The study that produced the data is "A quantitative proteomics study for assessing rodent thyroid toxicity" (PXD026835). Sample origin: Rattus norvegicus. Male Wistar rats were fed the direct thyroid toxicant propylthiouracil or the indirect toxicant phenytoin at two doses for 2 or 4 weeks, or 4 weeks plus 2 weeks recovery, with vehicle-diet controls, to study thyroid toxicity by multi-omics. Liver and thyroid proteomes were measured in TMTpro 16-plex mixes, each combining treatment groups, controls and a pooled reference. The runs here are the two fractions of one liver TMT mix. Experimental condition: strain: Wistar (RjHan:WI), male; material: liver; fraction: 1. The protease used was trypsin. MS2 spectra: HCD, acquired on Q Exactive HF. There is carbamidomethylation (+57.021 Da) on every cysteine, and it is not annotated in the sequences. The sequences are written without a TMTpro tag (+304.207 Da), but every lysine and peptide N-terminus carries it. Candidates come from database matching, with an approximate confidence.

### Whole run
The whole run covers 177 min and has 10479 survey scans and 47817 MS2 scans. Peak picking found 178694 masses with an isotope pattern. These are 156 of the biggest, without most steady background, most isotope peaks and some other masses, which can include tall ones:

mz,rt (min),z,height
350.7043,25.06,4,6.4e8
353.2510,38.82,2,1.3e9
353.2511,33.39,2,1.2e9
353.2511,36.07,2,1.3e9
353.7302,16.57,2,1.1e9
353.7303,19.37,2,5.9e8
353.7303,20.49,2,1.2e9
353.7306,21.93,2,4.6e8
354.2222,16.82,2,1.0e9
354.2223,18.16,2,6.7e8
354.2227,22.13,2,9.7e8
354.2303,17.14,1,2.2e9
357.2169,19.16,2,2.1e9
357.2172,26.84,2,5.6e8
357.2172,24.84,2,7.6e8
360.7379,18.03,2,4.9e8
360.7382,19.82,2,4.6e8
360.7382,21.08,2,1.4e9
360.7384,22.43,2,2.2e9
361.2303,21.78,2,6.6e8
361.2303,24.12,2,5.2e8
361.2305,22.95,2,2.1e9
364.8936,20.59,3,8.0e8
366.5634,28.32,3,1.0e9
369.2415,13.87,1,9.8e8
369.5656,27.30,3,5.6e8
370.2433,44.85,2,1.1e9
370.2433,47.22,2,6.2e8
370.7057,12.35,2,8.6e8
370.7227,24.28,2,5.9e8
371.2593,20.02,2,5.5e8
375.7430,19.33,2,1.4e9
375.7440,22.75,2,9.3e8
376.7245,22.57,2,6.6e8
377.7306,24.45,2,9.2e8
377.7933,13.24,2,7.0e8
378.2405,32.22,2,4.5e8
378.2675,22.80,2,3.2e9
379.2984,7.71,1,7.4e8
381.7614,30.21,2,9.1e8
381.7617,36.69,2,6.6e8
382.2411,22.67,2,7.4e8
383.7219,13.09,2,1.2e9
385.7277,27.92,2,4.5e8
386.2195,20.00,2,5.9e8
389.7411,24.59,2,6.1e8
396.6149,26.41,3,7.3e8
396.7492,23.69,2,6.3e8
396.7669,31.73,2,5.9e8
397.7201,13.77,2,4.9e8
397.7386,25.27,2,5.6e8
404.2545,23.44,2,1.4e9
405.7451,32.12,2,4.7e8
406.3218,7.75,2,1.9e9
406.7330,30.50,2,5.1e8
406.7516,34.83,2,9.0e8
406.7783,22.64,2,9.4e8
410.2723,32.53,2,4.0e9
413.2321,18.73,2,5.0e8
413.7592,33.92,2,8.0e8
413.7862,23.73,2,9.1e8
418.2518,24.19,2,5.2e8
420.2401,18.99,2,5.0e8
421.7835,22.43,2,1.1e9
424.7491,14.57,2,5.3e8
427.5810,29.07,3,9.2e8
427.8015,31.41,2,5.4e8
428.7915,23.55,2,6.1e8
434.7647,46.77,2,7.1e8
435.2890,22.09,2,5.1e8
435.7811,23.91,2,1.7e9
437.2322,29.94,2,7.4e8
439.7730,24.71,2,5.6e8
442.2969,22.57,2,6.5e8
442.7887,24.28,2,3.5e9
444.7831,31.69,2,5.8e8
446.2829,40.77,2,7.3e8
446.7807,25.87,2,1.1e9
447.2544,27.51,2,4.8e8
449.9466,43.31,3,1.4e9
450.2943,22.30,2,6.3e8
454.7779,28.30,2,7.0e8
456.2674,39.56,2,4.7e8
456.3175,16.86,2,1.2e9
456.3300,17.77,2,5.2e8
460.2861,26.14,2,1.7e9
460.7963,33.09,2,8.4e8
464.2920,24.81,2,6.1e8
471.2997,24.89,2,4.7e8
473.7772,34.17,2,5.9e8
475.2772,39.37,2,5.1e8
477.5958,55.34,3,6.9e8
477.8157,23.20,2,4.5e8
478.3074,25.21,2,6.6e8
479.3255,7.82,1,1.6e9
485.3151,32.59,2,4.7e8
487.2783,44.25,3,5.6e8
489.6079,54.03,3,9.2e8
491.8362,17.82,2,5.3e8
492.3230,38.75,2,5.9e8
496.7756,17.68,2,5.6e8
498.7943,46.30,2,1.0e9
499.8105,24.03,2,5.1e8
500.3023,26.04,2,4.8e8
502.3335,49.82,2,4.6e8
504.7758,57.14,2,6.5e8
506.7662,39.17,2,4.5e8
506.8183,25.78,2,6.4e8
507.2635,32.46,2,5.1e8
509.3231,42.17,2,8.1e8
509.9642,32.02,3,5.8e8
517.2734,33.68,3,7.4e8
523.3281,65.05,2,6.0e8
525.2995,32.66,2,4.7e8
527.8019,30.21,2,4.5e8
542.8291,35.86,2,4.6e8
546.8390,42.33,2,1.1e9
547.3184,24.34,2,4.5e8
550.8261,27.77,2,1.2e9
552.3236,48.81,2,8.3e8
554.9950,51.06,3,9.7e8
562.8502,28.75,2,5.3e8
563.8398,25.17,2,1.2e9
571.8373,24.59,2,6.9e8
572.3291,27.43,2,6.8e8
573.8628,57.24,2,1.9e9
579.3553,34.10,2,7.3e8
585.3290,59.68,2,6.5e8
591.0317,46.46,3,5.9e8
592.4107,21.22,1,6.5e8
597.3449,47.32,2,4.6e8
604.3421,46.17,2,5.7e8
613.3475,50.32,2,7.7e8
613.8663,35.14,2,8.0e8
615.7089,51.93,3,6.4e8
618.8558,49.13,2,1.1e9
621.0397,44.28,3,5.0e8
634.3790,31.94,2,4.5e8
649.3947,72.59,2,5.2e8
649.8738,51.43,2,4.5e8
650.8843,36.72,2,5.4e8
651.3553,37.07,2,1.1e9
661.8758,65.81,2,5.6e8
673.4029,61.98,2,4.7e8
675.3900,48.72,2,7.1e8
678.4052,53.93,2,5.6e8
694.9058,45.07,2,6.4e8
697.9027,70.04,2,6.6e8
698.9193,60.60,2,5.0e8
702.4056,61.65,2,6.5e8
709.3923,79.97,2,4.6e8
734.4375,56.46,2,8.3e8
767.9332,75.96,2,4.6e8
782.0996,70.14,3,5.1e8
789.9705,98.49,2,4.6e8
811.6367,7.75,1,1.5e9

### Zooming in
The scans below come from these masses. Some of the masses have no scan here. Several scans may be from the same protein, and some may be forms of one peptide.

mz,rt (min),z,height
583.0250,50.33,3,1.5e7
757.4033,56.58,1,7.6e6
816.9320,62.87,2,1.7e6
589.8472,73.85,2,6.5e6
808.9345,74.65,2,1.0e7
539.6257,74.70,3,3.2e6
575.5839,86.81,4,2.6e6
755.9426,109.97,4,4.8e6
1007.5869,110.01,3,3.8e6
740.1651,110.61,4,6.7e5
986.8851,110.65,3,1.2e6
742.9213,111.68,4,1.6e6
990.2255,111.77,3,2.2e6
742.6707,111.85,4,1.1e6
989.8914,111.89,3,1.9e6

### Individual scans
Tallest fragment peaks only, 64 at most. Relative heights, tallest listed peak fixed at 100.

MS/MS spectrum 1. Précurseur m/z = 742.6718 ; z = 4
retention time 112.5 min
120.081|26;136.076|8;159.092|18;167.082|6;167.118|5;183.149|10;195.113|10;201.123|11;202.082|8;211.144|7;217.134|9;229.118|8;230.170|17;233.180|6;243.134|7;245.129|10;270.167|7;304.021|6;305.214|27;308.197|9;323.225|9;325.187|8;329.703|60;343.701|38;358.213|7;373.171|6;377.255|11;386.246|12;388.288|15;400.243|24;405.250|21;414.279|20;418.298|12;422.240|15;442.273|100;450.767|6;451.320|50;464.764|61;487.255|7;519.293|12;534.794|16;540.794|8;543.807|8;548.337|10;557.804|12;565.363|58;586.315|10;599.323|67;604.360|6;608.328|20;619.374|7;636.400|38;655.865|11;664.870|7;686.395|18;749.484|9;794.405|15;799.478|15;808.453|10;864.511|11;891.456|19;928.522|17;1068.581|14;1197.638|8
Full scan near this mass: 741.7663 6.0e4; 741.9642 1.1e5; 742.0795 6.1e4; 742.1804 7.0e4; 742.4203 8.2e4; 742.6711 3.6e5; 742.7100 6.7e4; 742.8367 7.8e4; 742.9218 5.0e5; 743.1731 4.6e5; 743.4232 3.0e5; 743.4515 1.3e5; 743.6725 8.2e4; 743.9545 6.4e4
Candidate: HPFIEWTLPPPLNSGLDLANK, 99%
Source protein: a variant or close relative of Sulfotransferase 1C1 (Sult1c1, P50237)
Fragment matches:
| m/z | ion |
|---|---|
| 451.320 | y1 |
| 565.363 | y2 |
| 636.400 | y3 |
| 749.484 | y4 |
| 864.511 | y5 |
| 442.273 | b1 |
| 270.167 | b2++ |
| 686.395 | b3 |
| 343.701 | b3++ |
| 799.478 | b4 |
| 400.243 | b4++ |
| 928.522 | b5 |
| 464.764 | b5++ |
| 557.804 | b6++ |
| 608.328 | b7++ |
| 664.870 | b8++ |
| 548.337 | y2-NH3 |
| 619.374 | y3-NH3 |
| 1197.638 | b7-H2O |
| 599.323 | b7-H2O++ |
| 655.865 | b8-H2O++ |
| 414.279 | a1 |
| 167.118 | int. PP-CO |
| 183.149 | int. LP-CO |
| 195.113 | int. PP |
| 201.123 | int. LD-CO |
| 202.082 | int. NS |
| 211.144 | int. LP |
| 217.134 | int. PF-CO |
| 229.118 | int. LD |
| 243.134 | int. IE |
| 245.129 | int. PF |
| 308.197 | int. LPP |
| 325.187 | int. PLN |
| 358.213 | int. PFI |
| 373.171 | int. SGLD |
| 405.250 | int. LPPP |
| 422.240 | int. PPLN |
| 487.255 | int. PFIE |
| 519.293 | int. PPPLN |
| 120.081 | imm. F |
| 159.092 | imm. W |
| 305.214 | tag ion |

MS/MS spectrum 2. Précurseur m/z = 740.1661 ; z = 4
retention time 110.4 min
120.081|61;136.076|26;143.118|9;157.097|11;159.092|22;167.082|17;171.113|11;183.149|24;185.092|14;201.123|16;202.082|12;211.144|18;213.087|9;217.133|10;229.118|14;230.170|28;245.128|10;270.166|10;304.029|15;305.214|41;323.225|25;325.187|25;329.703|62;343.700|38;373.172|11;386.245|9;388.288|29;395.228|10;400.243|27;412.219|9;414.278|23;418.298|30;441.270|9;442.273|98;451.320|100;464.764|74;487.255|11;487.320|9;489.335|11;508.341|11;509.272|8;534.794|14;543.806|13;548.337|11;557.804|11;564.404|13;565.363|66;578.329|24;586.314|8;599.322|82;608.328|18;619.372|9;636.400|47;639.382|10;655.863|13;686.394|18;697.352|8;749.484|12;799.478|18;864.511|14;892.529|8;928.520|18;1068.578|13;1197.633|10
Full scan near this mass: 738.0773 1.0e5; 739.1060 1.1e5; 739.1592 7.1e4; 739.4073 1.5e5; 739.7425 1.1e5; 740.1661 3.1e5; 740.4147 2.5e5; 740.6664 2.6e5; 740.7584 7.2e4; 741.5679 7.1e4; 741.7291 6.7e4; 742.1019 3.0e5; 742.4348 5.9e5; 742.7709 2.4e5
Candidate: HPFIEWTLPSPLNSGLDLANK, 99%
Source protein: Sulfotransferase 1C1 (Sult1c1, P50237)
Fragment matches:
| m/z | ion |
|---|---|
| 451.320 | y1 |
| 565.363 | y2 |
| 636.400 | y3 |
| 749.484 | y4 |
| 864.511 | y5 |
| 442.273 | b1 |
| 270.166 | b2++ |
| 686.394 | b3 |
| 343.700 | b3++ |
| 799.478 | b4 |
| 400.243 | b4++ |
| 928.520 | b5 |
| 464.764 | b5++ |
| 557.804 | b6++ |
| 608.328 | b7++ |
| 548.337 | y2-NH3 |
| 619.372 | y3-NH3 |
| 1197.633 | b7-H2O |
| 599.322 | b7-H2O++ |
| 655.863 | b8-H2O++ |
| 414.278 | a1 |
| 143.118 | int. GL-CO |
| 157.097 | int. PS-CO |
| 167.082 | int. PS-H2O |
| 171.113 | int. GL |
| 183.149 | int. LP-CO |
| 185.092 | int. PS |
| 201.123 | int. LD-CO |
| 202.082 | int. NS |
| 211.144 | int. LP |
| 217.133 | int. PF-CO |
| 229.118 | int. LD |
| 245.128 | int. PF |
| 325.187 | int. PLN |
| 373.172 | int. SGLD |
| 395.228 | int. LPSP |
| 412.219 | int. SPLN |
| 487.255 | int. PFIE |
| 509.272 | int. PSPLN |
| 120.081 | imm. F |
| 159.092 | imm. W |
| 305.214 | tag ion |

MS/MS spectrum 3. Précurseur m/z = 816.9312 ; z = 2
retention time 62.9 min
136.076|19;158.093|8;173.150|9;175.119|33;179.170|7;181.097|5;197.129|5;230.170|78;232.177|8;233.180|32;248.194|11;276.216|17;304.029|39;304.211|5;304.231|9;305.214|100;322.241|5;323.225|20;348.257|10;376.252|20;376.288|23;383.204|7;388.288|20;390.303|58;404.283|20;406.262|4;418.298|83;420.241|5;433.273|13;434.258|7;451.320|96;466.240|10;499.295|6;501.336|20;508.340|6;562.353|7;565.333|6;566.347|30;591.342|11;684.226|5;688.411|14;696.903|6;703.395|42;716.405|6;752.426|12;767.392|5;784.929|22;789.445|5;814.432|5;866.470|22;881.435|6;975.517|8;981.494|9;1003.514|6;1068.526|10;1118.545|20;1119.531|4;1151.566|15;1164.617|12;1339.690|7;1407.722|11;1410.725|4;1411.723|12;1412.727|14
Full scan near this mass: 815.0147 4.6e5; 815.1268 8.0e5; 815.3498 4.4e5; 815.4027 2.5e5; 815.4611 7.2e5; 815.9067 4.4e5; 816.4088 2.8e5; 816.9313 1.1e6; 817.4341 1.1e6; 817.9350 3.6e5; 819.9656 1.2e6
Candidate: LM(ox)SDNWDK, 99%
Source protein: Sulfotransferase 1C1 (Sult1c1, P50237)
Fragment matches:
| m/z | ion |
|---|---|
| 451.320 | y1 |
| 566.347 | y2 |
| 752.426 | y3 |
| 866.470 | y4 |
| 981.494 | y5 |
| 1068.526 | y6 |
| 418.298 | b1 |
| 565.333 | b2 |
| 767.392 | b4 |
| 881.435 | b5 |
| 1151.566 | y7-CH4SO |
| 501.336 | b2-CH4SO |
| 703.395 | b4-CH4SO |
| 1003.514 | b6-CH4SO |
| 1118.545 | b7-CH4SO |
| 390.303 | a1 |
| 784.929 | p-CH4SO++ |
| 305.214 | tag ion |

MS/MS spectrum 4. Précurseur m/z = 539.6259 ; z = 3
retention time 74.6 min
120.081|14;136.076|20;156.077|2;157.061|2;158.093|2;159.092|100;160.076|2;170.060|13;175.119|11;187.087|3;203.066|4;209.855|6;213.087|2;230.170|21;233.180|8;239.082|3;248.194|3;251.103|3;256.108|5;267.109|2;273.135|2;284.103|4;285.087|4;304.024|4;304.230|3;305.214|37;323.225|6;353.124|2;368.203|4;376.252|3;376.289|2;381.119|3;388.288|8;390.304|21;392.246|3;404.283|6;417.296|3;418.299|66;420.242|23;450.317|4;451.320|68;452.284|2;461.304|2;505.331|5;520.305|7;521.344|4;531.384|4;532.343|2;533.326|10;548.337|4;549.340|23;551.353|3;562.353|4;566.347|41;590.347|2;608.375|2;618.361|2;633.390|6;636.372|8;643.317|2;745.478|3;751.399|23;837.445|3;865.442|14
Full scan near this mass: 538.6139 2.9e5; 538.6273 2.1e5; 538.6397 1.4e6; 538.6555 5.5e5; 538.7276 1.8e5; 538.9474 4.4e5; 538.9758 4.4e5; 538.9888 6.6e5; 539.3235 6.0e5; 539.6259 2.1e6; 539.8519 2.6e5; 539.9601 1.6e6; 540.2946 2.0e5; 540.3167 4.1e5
Relative to scan 3, this peptide measures about 15.99 Da lighter. Shared peaks include that scan's b1, y1 and y2. Shifted by that mass: scan 3's b2 to 549.340, b4 to 751.399, b5 to 865.442.
Candidate: LMSDNWDK, 99%
Source protein: Sulfotransferase 1C1 (Sult1c1, P50237)
Fragment matches:
| m/z | ion |
|---|---|
| 451.320 | y1 |
| 566.347 | y2 |
| 418.299 | b1 |
| 549.340 | b2 |
| 636.372 | b3 |
| 751.399 | b4 |
| 865.442 | b5 |
| 548.337 | y2-H2O |
| 368.203 | y3-NH3++ |
| 618.361 | b3-H2O |
| 390.304 | a1 |
| 521.344 | a2 |
| 608.375 | a3 |
| 837.445 | a5 |
| 203.066 | int. SD |
| 159.092 | imm. W |
| 305.214 | tag ion |

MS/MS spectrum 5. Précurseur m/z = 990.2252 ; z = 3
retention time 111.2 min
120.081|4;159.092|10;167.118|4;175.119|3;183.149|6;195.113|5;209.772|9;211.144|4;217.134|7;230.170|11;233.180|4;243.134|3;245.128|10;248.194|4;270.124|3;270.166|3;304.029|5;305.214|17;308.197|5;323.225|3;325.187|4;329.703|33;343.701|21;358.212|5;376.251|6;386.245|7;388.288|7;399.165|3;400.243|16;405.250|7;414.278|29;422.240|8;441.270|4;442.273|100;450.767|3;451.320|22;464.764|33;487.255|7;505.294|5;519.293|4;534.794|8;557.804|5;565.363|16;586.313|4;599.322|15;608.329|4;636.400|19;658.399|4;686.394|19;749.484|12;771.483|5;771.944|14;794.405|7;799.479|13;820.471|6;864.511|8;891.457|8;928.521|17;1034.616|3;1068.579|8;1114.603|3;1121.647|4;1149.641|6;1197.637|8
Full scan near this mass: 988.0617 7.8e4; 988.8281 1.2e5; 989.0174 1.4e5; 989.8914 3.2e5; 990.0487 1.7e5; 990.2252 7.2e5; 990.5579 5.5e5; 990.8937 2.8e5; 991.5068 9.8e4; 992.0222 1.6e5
Candidate: HPFIEWTLPPPLNSGLDLANK as its M+1 isotope, 99%
Source protein: a variant or close relative of Sulfotransferase 1C1 (Sult1c1, P50237)
Fragment matches:
| m/z | ion |
|---|---|
| 451.320 | y1 |
| 565.363 | y2 |
| 636.400 | y3 |
| 749.484 | y4 |
| 864.511 | y5 |
| 1034.616 | y7 |
| 1121.647 | y8 |
| 771.944 | y12++ |
| 820.471 | y13++ |
| 442.273 | b1 |
| 270.166 | b2++ |
| 686.394 | b3 |
| 343.701 | b3++ |
| 799.479 | b4 |
| 400.243 | b4++ |
| 928.521 | b5 |
| 464.764 | b5++ |
| 1114.603 | b6 |
| 557.804 | b6++ |
| 608.329 | b7++ |
| 1197.637 | b7-H2O |
| 599.322 | b7-H2O++ |
| 414.278 | a1 |
| 658.399 | a3 |
| 771.483 | a4 |
| 167.118 | int. PP-CO |
| 183.149 | int. LP-CO |
| 195.113 | int. PP |
| 211.144 | int. LP |
| 217.134 | int. PF-CO |
| 243.134 | int. IE |
| 245.128 | int. PF |
| 308.197 | int. LPP |
| 325.187 | int. PLN |
| 358.212 | int. PFI |
| 405.250 | int. LPPP |
| 422.240 | int. PPLN |
| 487.255 | int. PFIE |
| 519.293 | int. PPPLN |
| 120.081 | imm. F |
| 159.092 | imm. W |
| 305.214 | tag ion |

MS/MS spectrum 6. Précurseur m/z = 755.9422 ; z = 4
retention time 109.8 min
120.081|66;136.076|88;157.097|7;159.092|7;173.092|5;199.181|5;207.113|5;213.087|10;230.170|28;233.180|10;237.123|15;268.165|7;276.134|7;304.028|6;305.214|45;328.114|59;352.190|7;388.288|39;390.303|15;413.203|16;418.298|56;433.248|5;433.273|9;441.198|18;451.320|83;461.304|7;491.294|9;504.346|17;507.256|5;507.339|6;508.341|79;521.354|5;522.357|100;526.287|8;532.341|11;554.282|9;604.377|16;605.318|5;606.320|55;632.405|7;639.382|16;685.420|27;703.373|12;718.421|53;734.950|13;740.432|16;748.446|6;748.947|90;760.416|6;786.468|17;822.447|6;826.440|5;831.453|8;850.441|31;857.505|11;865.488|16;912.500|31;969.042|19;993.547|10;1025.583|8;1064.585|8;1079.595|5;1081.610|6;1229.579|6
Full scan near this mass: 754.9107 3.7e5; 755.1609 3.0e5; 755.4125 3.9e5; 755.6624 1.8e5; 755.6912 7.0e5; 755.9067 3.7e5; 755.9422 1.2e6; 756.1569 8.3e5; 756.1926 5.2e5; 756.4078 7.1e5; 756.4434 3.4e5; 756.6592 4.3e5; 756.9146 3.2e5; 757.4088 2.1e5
Candidate: IWNFQAKPDDLLIATYAK as its M+1 isotope, 99%
Source protein: Sulfotransferase 1C1 (Sult1c1, P50237)
Fragment matches:
| m/z | ion |
|---|---|
| 451.320 | y1 |
| 522.357 | y2 |
| 685.420 | y3 |
| 786.468 | y4 |
| 857.505 | y5 |
| 418.298 | b1 |
| 604.377 | b2 |
| 718.421 | b3 |
| 865.488 | b4 |
| 993.547 | b5 |
| 1064.585 | b6 |
| 748.947 | b7++ |
| 912.500 | b10++ |
| 969.042 | b11++ |
| 1025.583 | b12++ |
| 504.346 | y2-H2O |
| 740.432 | b7-NH3++ |
| 390.303 | a1 |
| 173.092 | int. AT |
| 213.087 | int. PD |
| 276.134 | int. FQ |
| 328.114 | int. PDD |
| 441.198 | int. PDDL |
| 554.282 | int. PDDLL |
| 632.405 | int. QAK |
| 760.416 | int. KPDD |
| 120.081 | imm. F |
| 136.076 | imm. Y |
| 159.092 | imm. W |
| 305.214 | tag ion |

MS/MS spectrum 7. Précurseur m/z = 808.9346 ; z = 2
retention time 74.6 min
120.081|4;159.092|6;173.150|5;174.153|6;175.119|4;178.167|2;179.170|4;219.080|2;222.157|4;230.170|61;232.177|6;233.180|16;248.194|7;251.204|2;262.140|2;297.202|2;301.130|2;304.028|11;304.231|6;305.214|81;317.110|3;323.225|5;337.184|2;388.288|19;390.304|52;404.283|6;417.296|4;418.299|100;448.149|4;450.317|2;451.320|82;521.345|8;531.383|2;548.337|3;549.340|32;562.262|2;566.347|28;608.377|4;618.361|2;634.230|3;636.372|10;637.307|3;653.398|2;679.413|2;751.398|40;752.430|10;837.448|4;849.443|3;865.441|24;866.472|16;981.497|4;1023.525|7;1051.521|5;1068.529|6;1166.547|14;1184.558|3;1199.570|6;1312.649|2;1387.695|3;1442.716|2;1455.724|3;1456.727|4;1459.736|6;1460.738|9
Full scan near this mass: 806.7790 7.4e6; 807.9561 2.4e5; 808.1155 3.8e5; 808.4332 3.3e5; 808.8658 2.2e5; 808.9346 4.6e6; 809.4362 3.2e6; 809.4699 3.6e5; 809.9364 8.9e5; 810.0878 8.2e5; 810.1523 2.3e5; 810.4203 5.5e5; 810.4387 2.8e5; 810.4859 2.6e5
The same neutral mass as scan 4, in a different charge state and at about the same time. Recurring here: scan 4's b1, b2, b3, b4, b5, y1 and y2.
Candidate: LMSDNWDK, 99%
Source protein: Sulfotransferase 1C1 (Sult1c1, P50237)
Fragment matches:
| m/z | ion |
|---|---|
| 451.320 | y1 |
| 566.347 | y2 |
| 752.430 | y3 |
| 866.472 | y4 |
| 981.497 | y5 |
| 1068.529 | y6 |
| 1199.570 | y7 |
| 418.299 | b1 |
| 549.340 | b2 |
| 636.372 | b3 |
| 751.398 | b4 |
| 865.441 | b5 |
| 1051.521 | b6 |
| 1166.547 | b7 |
| 548.337 | y2-H2O |
| 849.443 | y4-NH3 |
| 618.361 | b3-H2O |
| 390.304 | a1 |
| 521.345 | a2 |
| 608.377 | a3 |
| 837.448 | a5 |
| 1023.525 | a6 |
| 219.080 | int. MS |
| 301.130 | int. NW |
| 317.110 | int. SDN |
| 448.149 | int. MSDN |
| 159.092 | imm. W |
| 305.214 | tag ion |

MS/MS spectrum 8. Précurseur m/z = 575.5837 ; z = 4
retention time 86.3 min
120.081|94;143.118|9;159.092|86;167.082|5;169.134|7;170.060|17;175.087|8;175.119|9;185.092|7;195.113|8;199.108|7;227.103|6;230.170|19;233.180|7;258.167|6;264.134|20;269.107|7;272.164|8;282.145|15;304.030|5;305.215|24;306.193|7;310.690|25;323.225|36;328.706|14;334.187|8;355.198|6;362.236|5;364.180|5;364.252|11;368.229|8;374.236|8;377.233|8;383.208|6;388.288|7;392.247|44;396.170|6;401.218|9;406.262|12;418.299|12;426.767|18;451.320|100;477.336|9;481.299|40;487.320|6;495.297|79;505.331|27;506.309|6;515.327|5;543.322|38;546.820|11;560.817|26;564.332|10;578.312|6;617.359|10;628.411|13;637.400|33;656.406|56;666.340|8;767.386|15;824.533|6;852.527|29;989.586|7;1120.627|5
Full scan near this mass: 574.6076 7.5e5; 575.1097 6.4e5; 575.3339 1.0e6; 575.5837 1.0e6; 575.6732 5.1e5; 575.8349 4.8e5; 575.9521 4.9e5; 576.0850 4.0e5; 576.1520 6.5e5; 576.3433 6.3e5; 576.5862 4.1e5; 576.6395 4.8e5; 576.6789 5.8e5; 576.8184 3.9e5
Candidate: THLPVHMLPPSFWK as its M+1 isotope, 99%
Source protein: Sulfotransferase 1C1 (Sult1c1, P50237)
Fragment matches:
| m/z | ion |
|---|---|
| 451.320 | y1 |
| 637.400 | y2 |
| 406.262 | b1 |
| 543.322 | b2 |
| 272.164 | b2++ |
| 656.406 | b3 |
| 328.706 | b3++ |
| 377.233 | b4++ |
| 852.527 | b5 |
| 426.767 | b5++ |
| 989.586 | b6 |
| 495.297 | b6++ |
| 1120.627 | b7 |
| 560.817 | b7++ |
| 617.359 | b8++ |
| 310.690 | y2-NH3++ |
| 368.229 | b4-H2O++ |
| 515.327 | a2 |
| 628.411 | a3 |
| 824.533 | a5 |
| 167.082 | int. PS-H2O |
| 185.092 | int. PS |
| 195.113 | int. PP |
| 264.134 | int. PPS-H2O |
| 269.107 | int. HM |
| 282.145 | int. PPS |
| 334.187 | int. PVH |
| 578.312 | int. PVHML |
| 120.081 | imm. F |
| 159.092 | imm. W |
| 305.215 | tag ion |

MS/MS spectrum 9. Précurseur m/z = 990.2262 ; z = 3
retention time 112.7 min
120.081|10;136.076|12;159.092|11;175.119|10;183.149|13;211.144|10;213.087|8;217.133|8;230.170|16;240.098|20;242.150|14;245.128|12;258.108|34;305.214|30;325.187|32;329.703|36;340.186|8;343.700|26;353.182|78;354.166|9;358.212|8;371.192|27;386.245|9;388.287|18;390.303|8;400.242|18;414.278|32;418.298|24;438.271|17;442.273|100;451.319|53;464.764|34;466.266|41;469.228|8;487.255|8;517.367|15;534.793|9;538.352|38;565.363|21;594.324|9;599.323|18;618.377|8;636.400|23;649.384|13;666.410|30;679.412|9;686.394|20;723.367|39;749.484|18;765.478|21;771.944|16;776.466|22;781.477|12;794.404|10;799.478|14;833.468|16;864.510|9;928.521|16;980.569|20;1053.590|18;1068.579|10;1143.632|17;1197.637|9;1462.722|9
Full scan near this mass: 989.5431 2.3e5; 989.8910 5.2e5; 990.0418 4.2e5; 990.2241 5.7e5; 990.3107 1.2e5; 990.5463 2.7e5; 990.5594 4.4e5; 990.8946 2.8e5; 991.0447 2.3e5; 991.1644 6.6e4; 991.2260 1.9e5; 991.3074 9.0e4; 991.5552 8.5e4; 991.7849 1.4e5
Candidate: HPFIEWTLPPPLNSGLDLANK as its M+1 isotope, 99%
Source protein: a variant or close relative of Sulfotransferase 1C1 (Sult1c1, P50237)
Fragment matches:
| m/z | ion |
|---|---|
| 451.319 | y1 |
| 565.363 | y2 |
| 636.400 | y3 |
| 749.484 | y4 |
| 864.510 | y5 |
| 771.944 | y12++ |
| 442.273 | b1 |
| 686.394 | b3 |
| 343.700 | b3++ |
| 799.478 | b4 |
| 400.242 | b4++ |
| 928.521 | b5 |
| 464.764 | b5++ |
| 1197.637 | b7-H2O |
| 599.323 | b7-H2O++ |
| 414.278 | a1 |
| 325.187 | int. PLN |
| 358.212 | int. PFI |
| 487.255 | int. PFIE |
| 120.081 | imm. F |
| 159.092 | imm. W |
| 305.214 | tag ion |

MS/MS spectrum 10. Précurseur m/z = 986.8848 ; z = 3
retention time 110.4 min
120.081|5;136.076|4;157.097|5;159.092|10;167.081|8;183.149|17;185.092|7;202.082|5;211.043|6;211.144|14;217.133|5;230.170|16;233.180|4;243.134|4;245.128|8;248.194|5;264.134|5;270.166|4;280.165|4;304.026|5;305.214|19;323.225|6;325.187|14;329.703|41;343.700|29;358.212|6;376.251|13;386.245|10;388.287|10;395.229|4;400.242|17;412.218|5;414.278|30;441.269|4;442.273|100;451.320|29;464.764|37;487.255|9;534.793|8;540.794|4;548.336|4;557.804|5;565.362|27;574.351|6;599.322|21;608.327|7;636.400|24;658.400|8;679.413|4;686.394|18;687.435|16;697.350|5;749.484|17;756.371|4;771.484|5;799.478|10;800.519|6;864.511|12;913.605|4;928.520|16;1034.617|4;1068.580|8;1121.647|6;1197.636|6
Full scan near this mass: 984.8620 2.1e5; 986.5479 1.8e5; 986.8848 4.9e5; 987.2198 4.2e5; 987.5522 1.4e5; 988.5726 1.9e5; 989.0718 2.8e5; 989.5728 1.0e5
Candidate: HPFIEWTLPSPLNSGLDLANK as its M+1 isotope, 99%
Source protein: Sulfotransferase 1C1 (Sult1c1, P50237)
Fragment matches:
| m/z | ion |
|---|---|
| 451.320 | y1 |
| 565.362 | y2 |
| 636.400 | y3 |
| 749.484 | y4 |
| 864.511 | y5 |
| 1034.617 | y7 |
| 1121.647 | y8 |
| 442.273 | b1 |
| 270.166 | b2++ |
| 686.394 | b3 |
| 343.700 | b3++ |
| 799.478 | b4 |
| 400.242 | b4++ |
| 928.520 | b5 |
| 464.764 | b5++ |
| 557.804 | b6++ |
| 608.327 | b7++ |
| 548.336 | y2-NH3 |
| 1197.636 | b7-H2O |
| 599.322 | b7-H2O++ |
| 414.278 | a1 |
| 658.400 | a3 |
| 771.484 | a4 |
| 157.097 | int. PS-CO |
| 167.081 | int. PS-H2O |
| 183.149 | int. LP-CO |
| 185.092 | int. PS |
| 202.082 | int. NS |
| 211.144 | int. LP |
| 217.133 | int. PF-CO |
| 243.134 | int. IE |
| 245.128 | int. PF |
| 325.187 | int. PLN |
| 358.212 | int. PFI |
| 395.229 | int. LPSP |
| 412.218 | int. SPLN |
| 487.255 | int. PFIE |
| 120.081 | imm. F |
| 159.092 | imm. W |
| 305.214 | tag ion |

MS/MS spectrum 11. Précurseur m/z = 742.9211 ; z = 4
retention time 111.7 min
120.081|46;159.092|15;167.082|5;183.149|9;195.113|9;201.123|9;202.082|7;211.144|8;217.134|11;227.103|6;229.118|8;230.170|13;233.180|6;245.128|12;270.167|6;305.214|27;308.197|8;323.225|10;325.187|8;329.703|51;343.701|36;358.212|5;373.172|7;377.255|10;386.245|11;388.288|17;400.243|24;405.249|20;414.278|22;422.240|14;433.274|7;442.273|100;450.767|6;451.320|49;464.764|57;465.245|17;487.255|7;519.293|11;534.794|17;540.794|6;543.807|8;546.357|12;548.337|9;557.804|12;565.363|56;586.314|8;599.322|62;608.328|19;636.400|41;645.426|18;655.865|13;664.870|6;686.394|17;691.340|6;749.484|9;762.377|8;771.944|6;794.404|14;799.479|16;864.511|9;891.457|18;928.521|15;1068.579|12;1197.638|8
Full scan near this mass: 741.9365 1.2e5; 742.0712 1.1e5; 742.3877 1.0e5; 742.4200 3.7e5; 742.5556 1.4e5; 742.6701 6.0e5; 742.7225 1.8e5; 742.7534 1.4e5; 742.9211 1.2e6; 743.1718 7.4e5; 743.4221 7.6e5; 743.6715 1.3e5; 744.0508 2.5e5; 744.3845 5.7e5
Candidate: HPFIEWTLPPPLNSGLDLANK as its M+1 isotope, 99%
Source protein: a variant or close relative of Sulfotransferase 1C1 (Sult1c1, P50237)
Fragment matches:
| m/z | ion |
|---|---|
| 451.320 | y1 |
| 565.363 | y2 |
| 636.400 | y3 |
| 749.484 | y4 |
| 864.511 | y5 |
| 771.944 | y12++ |
| 442.273 | b1 |
| 270.167 | b2++ |
| 686.394 | b3 |
| 343.701 | b3++ |
| 799.479 | b4 |
| 400.243 | b4++ |
| 928.521 | b5 |
| 464.764 | b5++ |
| 557.804 | b6++ |
| 608.328 | b7++ |
| 664.870 | b8++ |
| 548.337 | y2-NH3 |
| 1197.638 | b7-H2O |
| 599.322 | b7-H2O++ |
| 655.865 | b8-H2O++ |
| 414.278 | a1 |
| 183.149 | int. LP-CO |
| 195.113 | int. PP |
| 201.123 | int. LD-CO |
| 202.082 | int. NS |
| 211.144 | int. LP |
| 217.134 | int. PF-CO |
| 229.118 | int. LD |
| 245.128 | int. PF |
| 308.197 | int. LPP |
| 325.187 | int. PLN |
| 358.212 | int. PFI |
| 373.172 | int. SGLD |
| 405.249 | int. LPPP |
| 422.240 | int. PPLN |
| 487.255 | int. PFIE |
| 519.293 | int. PPPLN |
| 120.081 | imm. F |
| 159.092 | imm. W |
| 305.214 | tag ion |

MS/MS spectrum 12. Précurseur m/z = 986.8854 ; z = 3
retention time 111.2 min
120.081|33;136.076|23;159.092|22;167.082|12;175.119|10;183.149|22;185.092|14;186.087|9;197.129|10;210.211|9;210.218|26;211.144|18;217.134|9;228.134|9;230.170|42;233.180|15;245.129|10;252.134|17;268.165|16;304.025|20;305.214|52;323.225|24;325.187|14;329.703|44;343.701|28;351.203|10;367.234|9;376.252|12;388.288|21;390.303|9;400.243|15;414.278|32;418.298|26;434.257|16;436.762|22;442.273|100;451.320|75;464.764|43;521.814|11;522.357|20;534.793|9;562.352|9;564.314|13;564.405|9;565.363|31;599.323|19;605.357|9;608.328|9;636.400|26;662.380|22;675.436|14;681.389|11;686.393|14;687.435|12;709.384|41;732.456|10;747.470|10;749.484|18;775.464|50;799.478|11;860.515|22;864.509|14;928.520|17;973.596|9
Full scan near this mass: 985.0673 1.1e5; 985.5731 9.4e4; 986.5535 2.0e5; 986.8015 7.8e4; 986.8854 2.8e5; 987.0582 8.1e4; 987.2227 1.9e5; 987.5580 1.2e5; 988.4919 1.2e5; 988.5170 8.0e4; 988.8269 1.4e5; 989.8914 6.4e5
Candidate: HPFIEWTLPSPLNSGLDLANK as its M+1 isotope, 98%
Source protein: Sulfotransferase 1C1 (Sult1c1, P50237)
Fragment matches:
| m/z | ion |
|---|---|
| 451.320 | y1 |
| 565.363 | y2 |
| 636.400 | y3 |
| 749.484 | y4 |
| 864.509 | y5 |
| 442.273 | b1 |
| 686.393 | b3 |
| 343.701 | b3++ |
| 799.478 | b4 |
| 400.243 | b4++ |
| 928.520 | b5 |
| 464.764 | b5++ |
| 608.328 | b7++ |
| 732.456 | y4-NH3 |
| 599.323 | b7-H2O++ |
| 414.278 | a1 |
| 325.187 | int. PLN |
| 120.081 | imm. F |
| 159.092 | imm. W |
| 305.214 | tag ion |

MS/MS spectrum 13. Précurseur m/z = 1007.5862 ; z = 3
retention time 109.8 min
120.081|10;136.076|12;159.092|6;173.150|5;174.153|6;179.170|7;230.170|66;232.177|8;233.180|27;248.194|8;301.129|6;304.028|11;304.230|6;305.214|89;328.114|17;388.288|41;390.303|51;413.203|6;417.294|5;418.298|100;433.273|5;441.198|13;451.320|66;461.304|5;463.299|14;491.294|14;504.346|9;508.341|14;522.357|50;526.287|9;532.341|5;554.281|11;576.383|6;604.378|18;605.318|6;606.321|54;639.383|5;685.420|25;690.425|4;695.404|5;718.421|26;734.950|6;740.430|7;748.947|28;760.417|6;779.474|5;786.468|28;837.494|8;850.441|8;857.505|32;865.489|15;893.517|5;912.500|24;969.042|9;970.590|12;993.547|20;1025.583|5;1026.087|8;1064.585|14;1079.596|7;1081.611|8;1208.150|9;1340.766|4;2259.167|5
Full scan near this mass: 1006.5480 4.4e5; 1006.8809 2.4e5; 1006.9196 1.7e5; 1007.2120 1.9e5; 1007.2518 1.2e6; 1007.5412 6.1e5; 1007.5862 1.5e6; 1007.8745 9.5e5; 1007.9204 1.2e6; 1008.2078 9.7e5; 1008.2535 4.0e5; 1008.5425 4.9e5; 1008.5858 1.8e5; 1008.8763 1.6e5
Candidate: IWNFQAKPDDLLIATYAK as its M+1 isotope, 99%
Source protein: Sulfotransferase 1C1 (Sult1c1, P50237)
Fragment matches:
| m/z | ion |
|---|---|
| 451.320 | y1 |
| 522.357 | y2 |
| 685.420 | y3 |
| 786.468 | y4 |
| 857.505 | y5 |
| 970.590 | y6 |
| 418.298 | b1 |
| 604.378 | b2 |
| 718.421 | b3 |
| 865.489 | b4 |
| 993.547 | b5 |
| 1064.585 | b6 |
| 748.947 | b7++ |
| 912.500 | b10++ |
| 969.042 | b11++ |
| 1025.583 | b12++ |
| 504.346 | y2-H2O |
| 740.430 | b7-NH3++ |
| 390.303 | a1 |
| 576.383 | a2 |
| 690.425 | a3 |
| 837.494 | a4 |
| 301.129 | int. WN |
| 328.114 | int. PDD |
| 441.198 | int. PDDL |
| 554.281 | int. PDDLL |
| 760.417 | int. KPDD |
| 779.474 | int. FQAK |
| 120.081 | imm. F |
| 136.076 | imm. Y |
| 159.092 | imm. W |
| 305.214 | tag ion |
| 1026.087 | b12++ M+1 |

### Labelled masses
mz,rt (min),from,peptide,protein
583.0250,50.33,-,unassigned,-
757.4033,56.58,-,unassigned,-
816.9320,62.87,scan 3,LM(ox)SDNWDK,Sult1c1
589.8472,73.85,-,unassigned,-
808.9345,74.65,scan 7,LMSDNWDK,Sult1c1
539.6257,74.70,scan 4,LMSDNWDK,Sult1c1
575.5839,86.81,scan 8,THLPVHMLPPSFWK as its M+1 isotope,Sult1c1
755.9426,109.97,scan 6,IWNFQAKPDDLLIATYAK as its M+1 isotope,Sult1c1
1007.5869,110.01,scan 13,IWNFQAKPDDLLIATYAK as its M+1 isotope,Sult1c1
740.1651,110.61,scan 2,HPFIEWTLPSPLNSGLDLANK,Sult1c1
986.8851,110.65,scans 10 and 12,HPFIEWTLPSPLNSGLDLANK as its M+1 isotope,Sult1c1
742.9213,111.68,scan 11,HPFIEWTLPPPLNSGLDLANK as its M+1 isotope,a variant or close relative of Sult1c1
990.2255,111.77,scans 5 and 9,HPFIEWTLPPPLNSGLDLANK as its M+1 isotope,a variant or close relative of Sult1c1
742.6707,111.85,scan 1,HPFIEWTLPPPLNSGLDLANK,a variant or close relative of Sult1c1
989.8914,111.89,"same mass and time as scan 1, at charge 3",HPFIEWTLPPPLNSGLDLANK,a variant or close relative of Sult1c1

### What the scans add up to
- Scans 1, 2, 3, 4, 5, 6, 7, 8, 9, 10, 11, 12 and 13: 5 peptides of Sulfotransferase 1C1 (Sult1c1, P50237) or of its close relatives.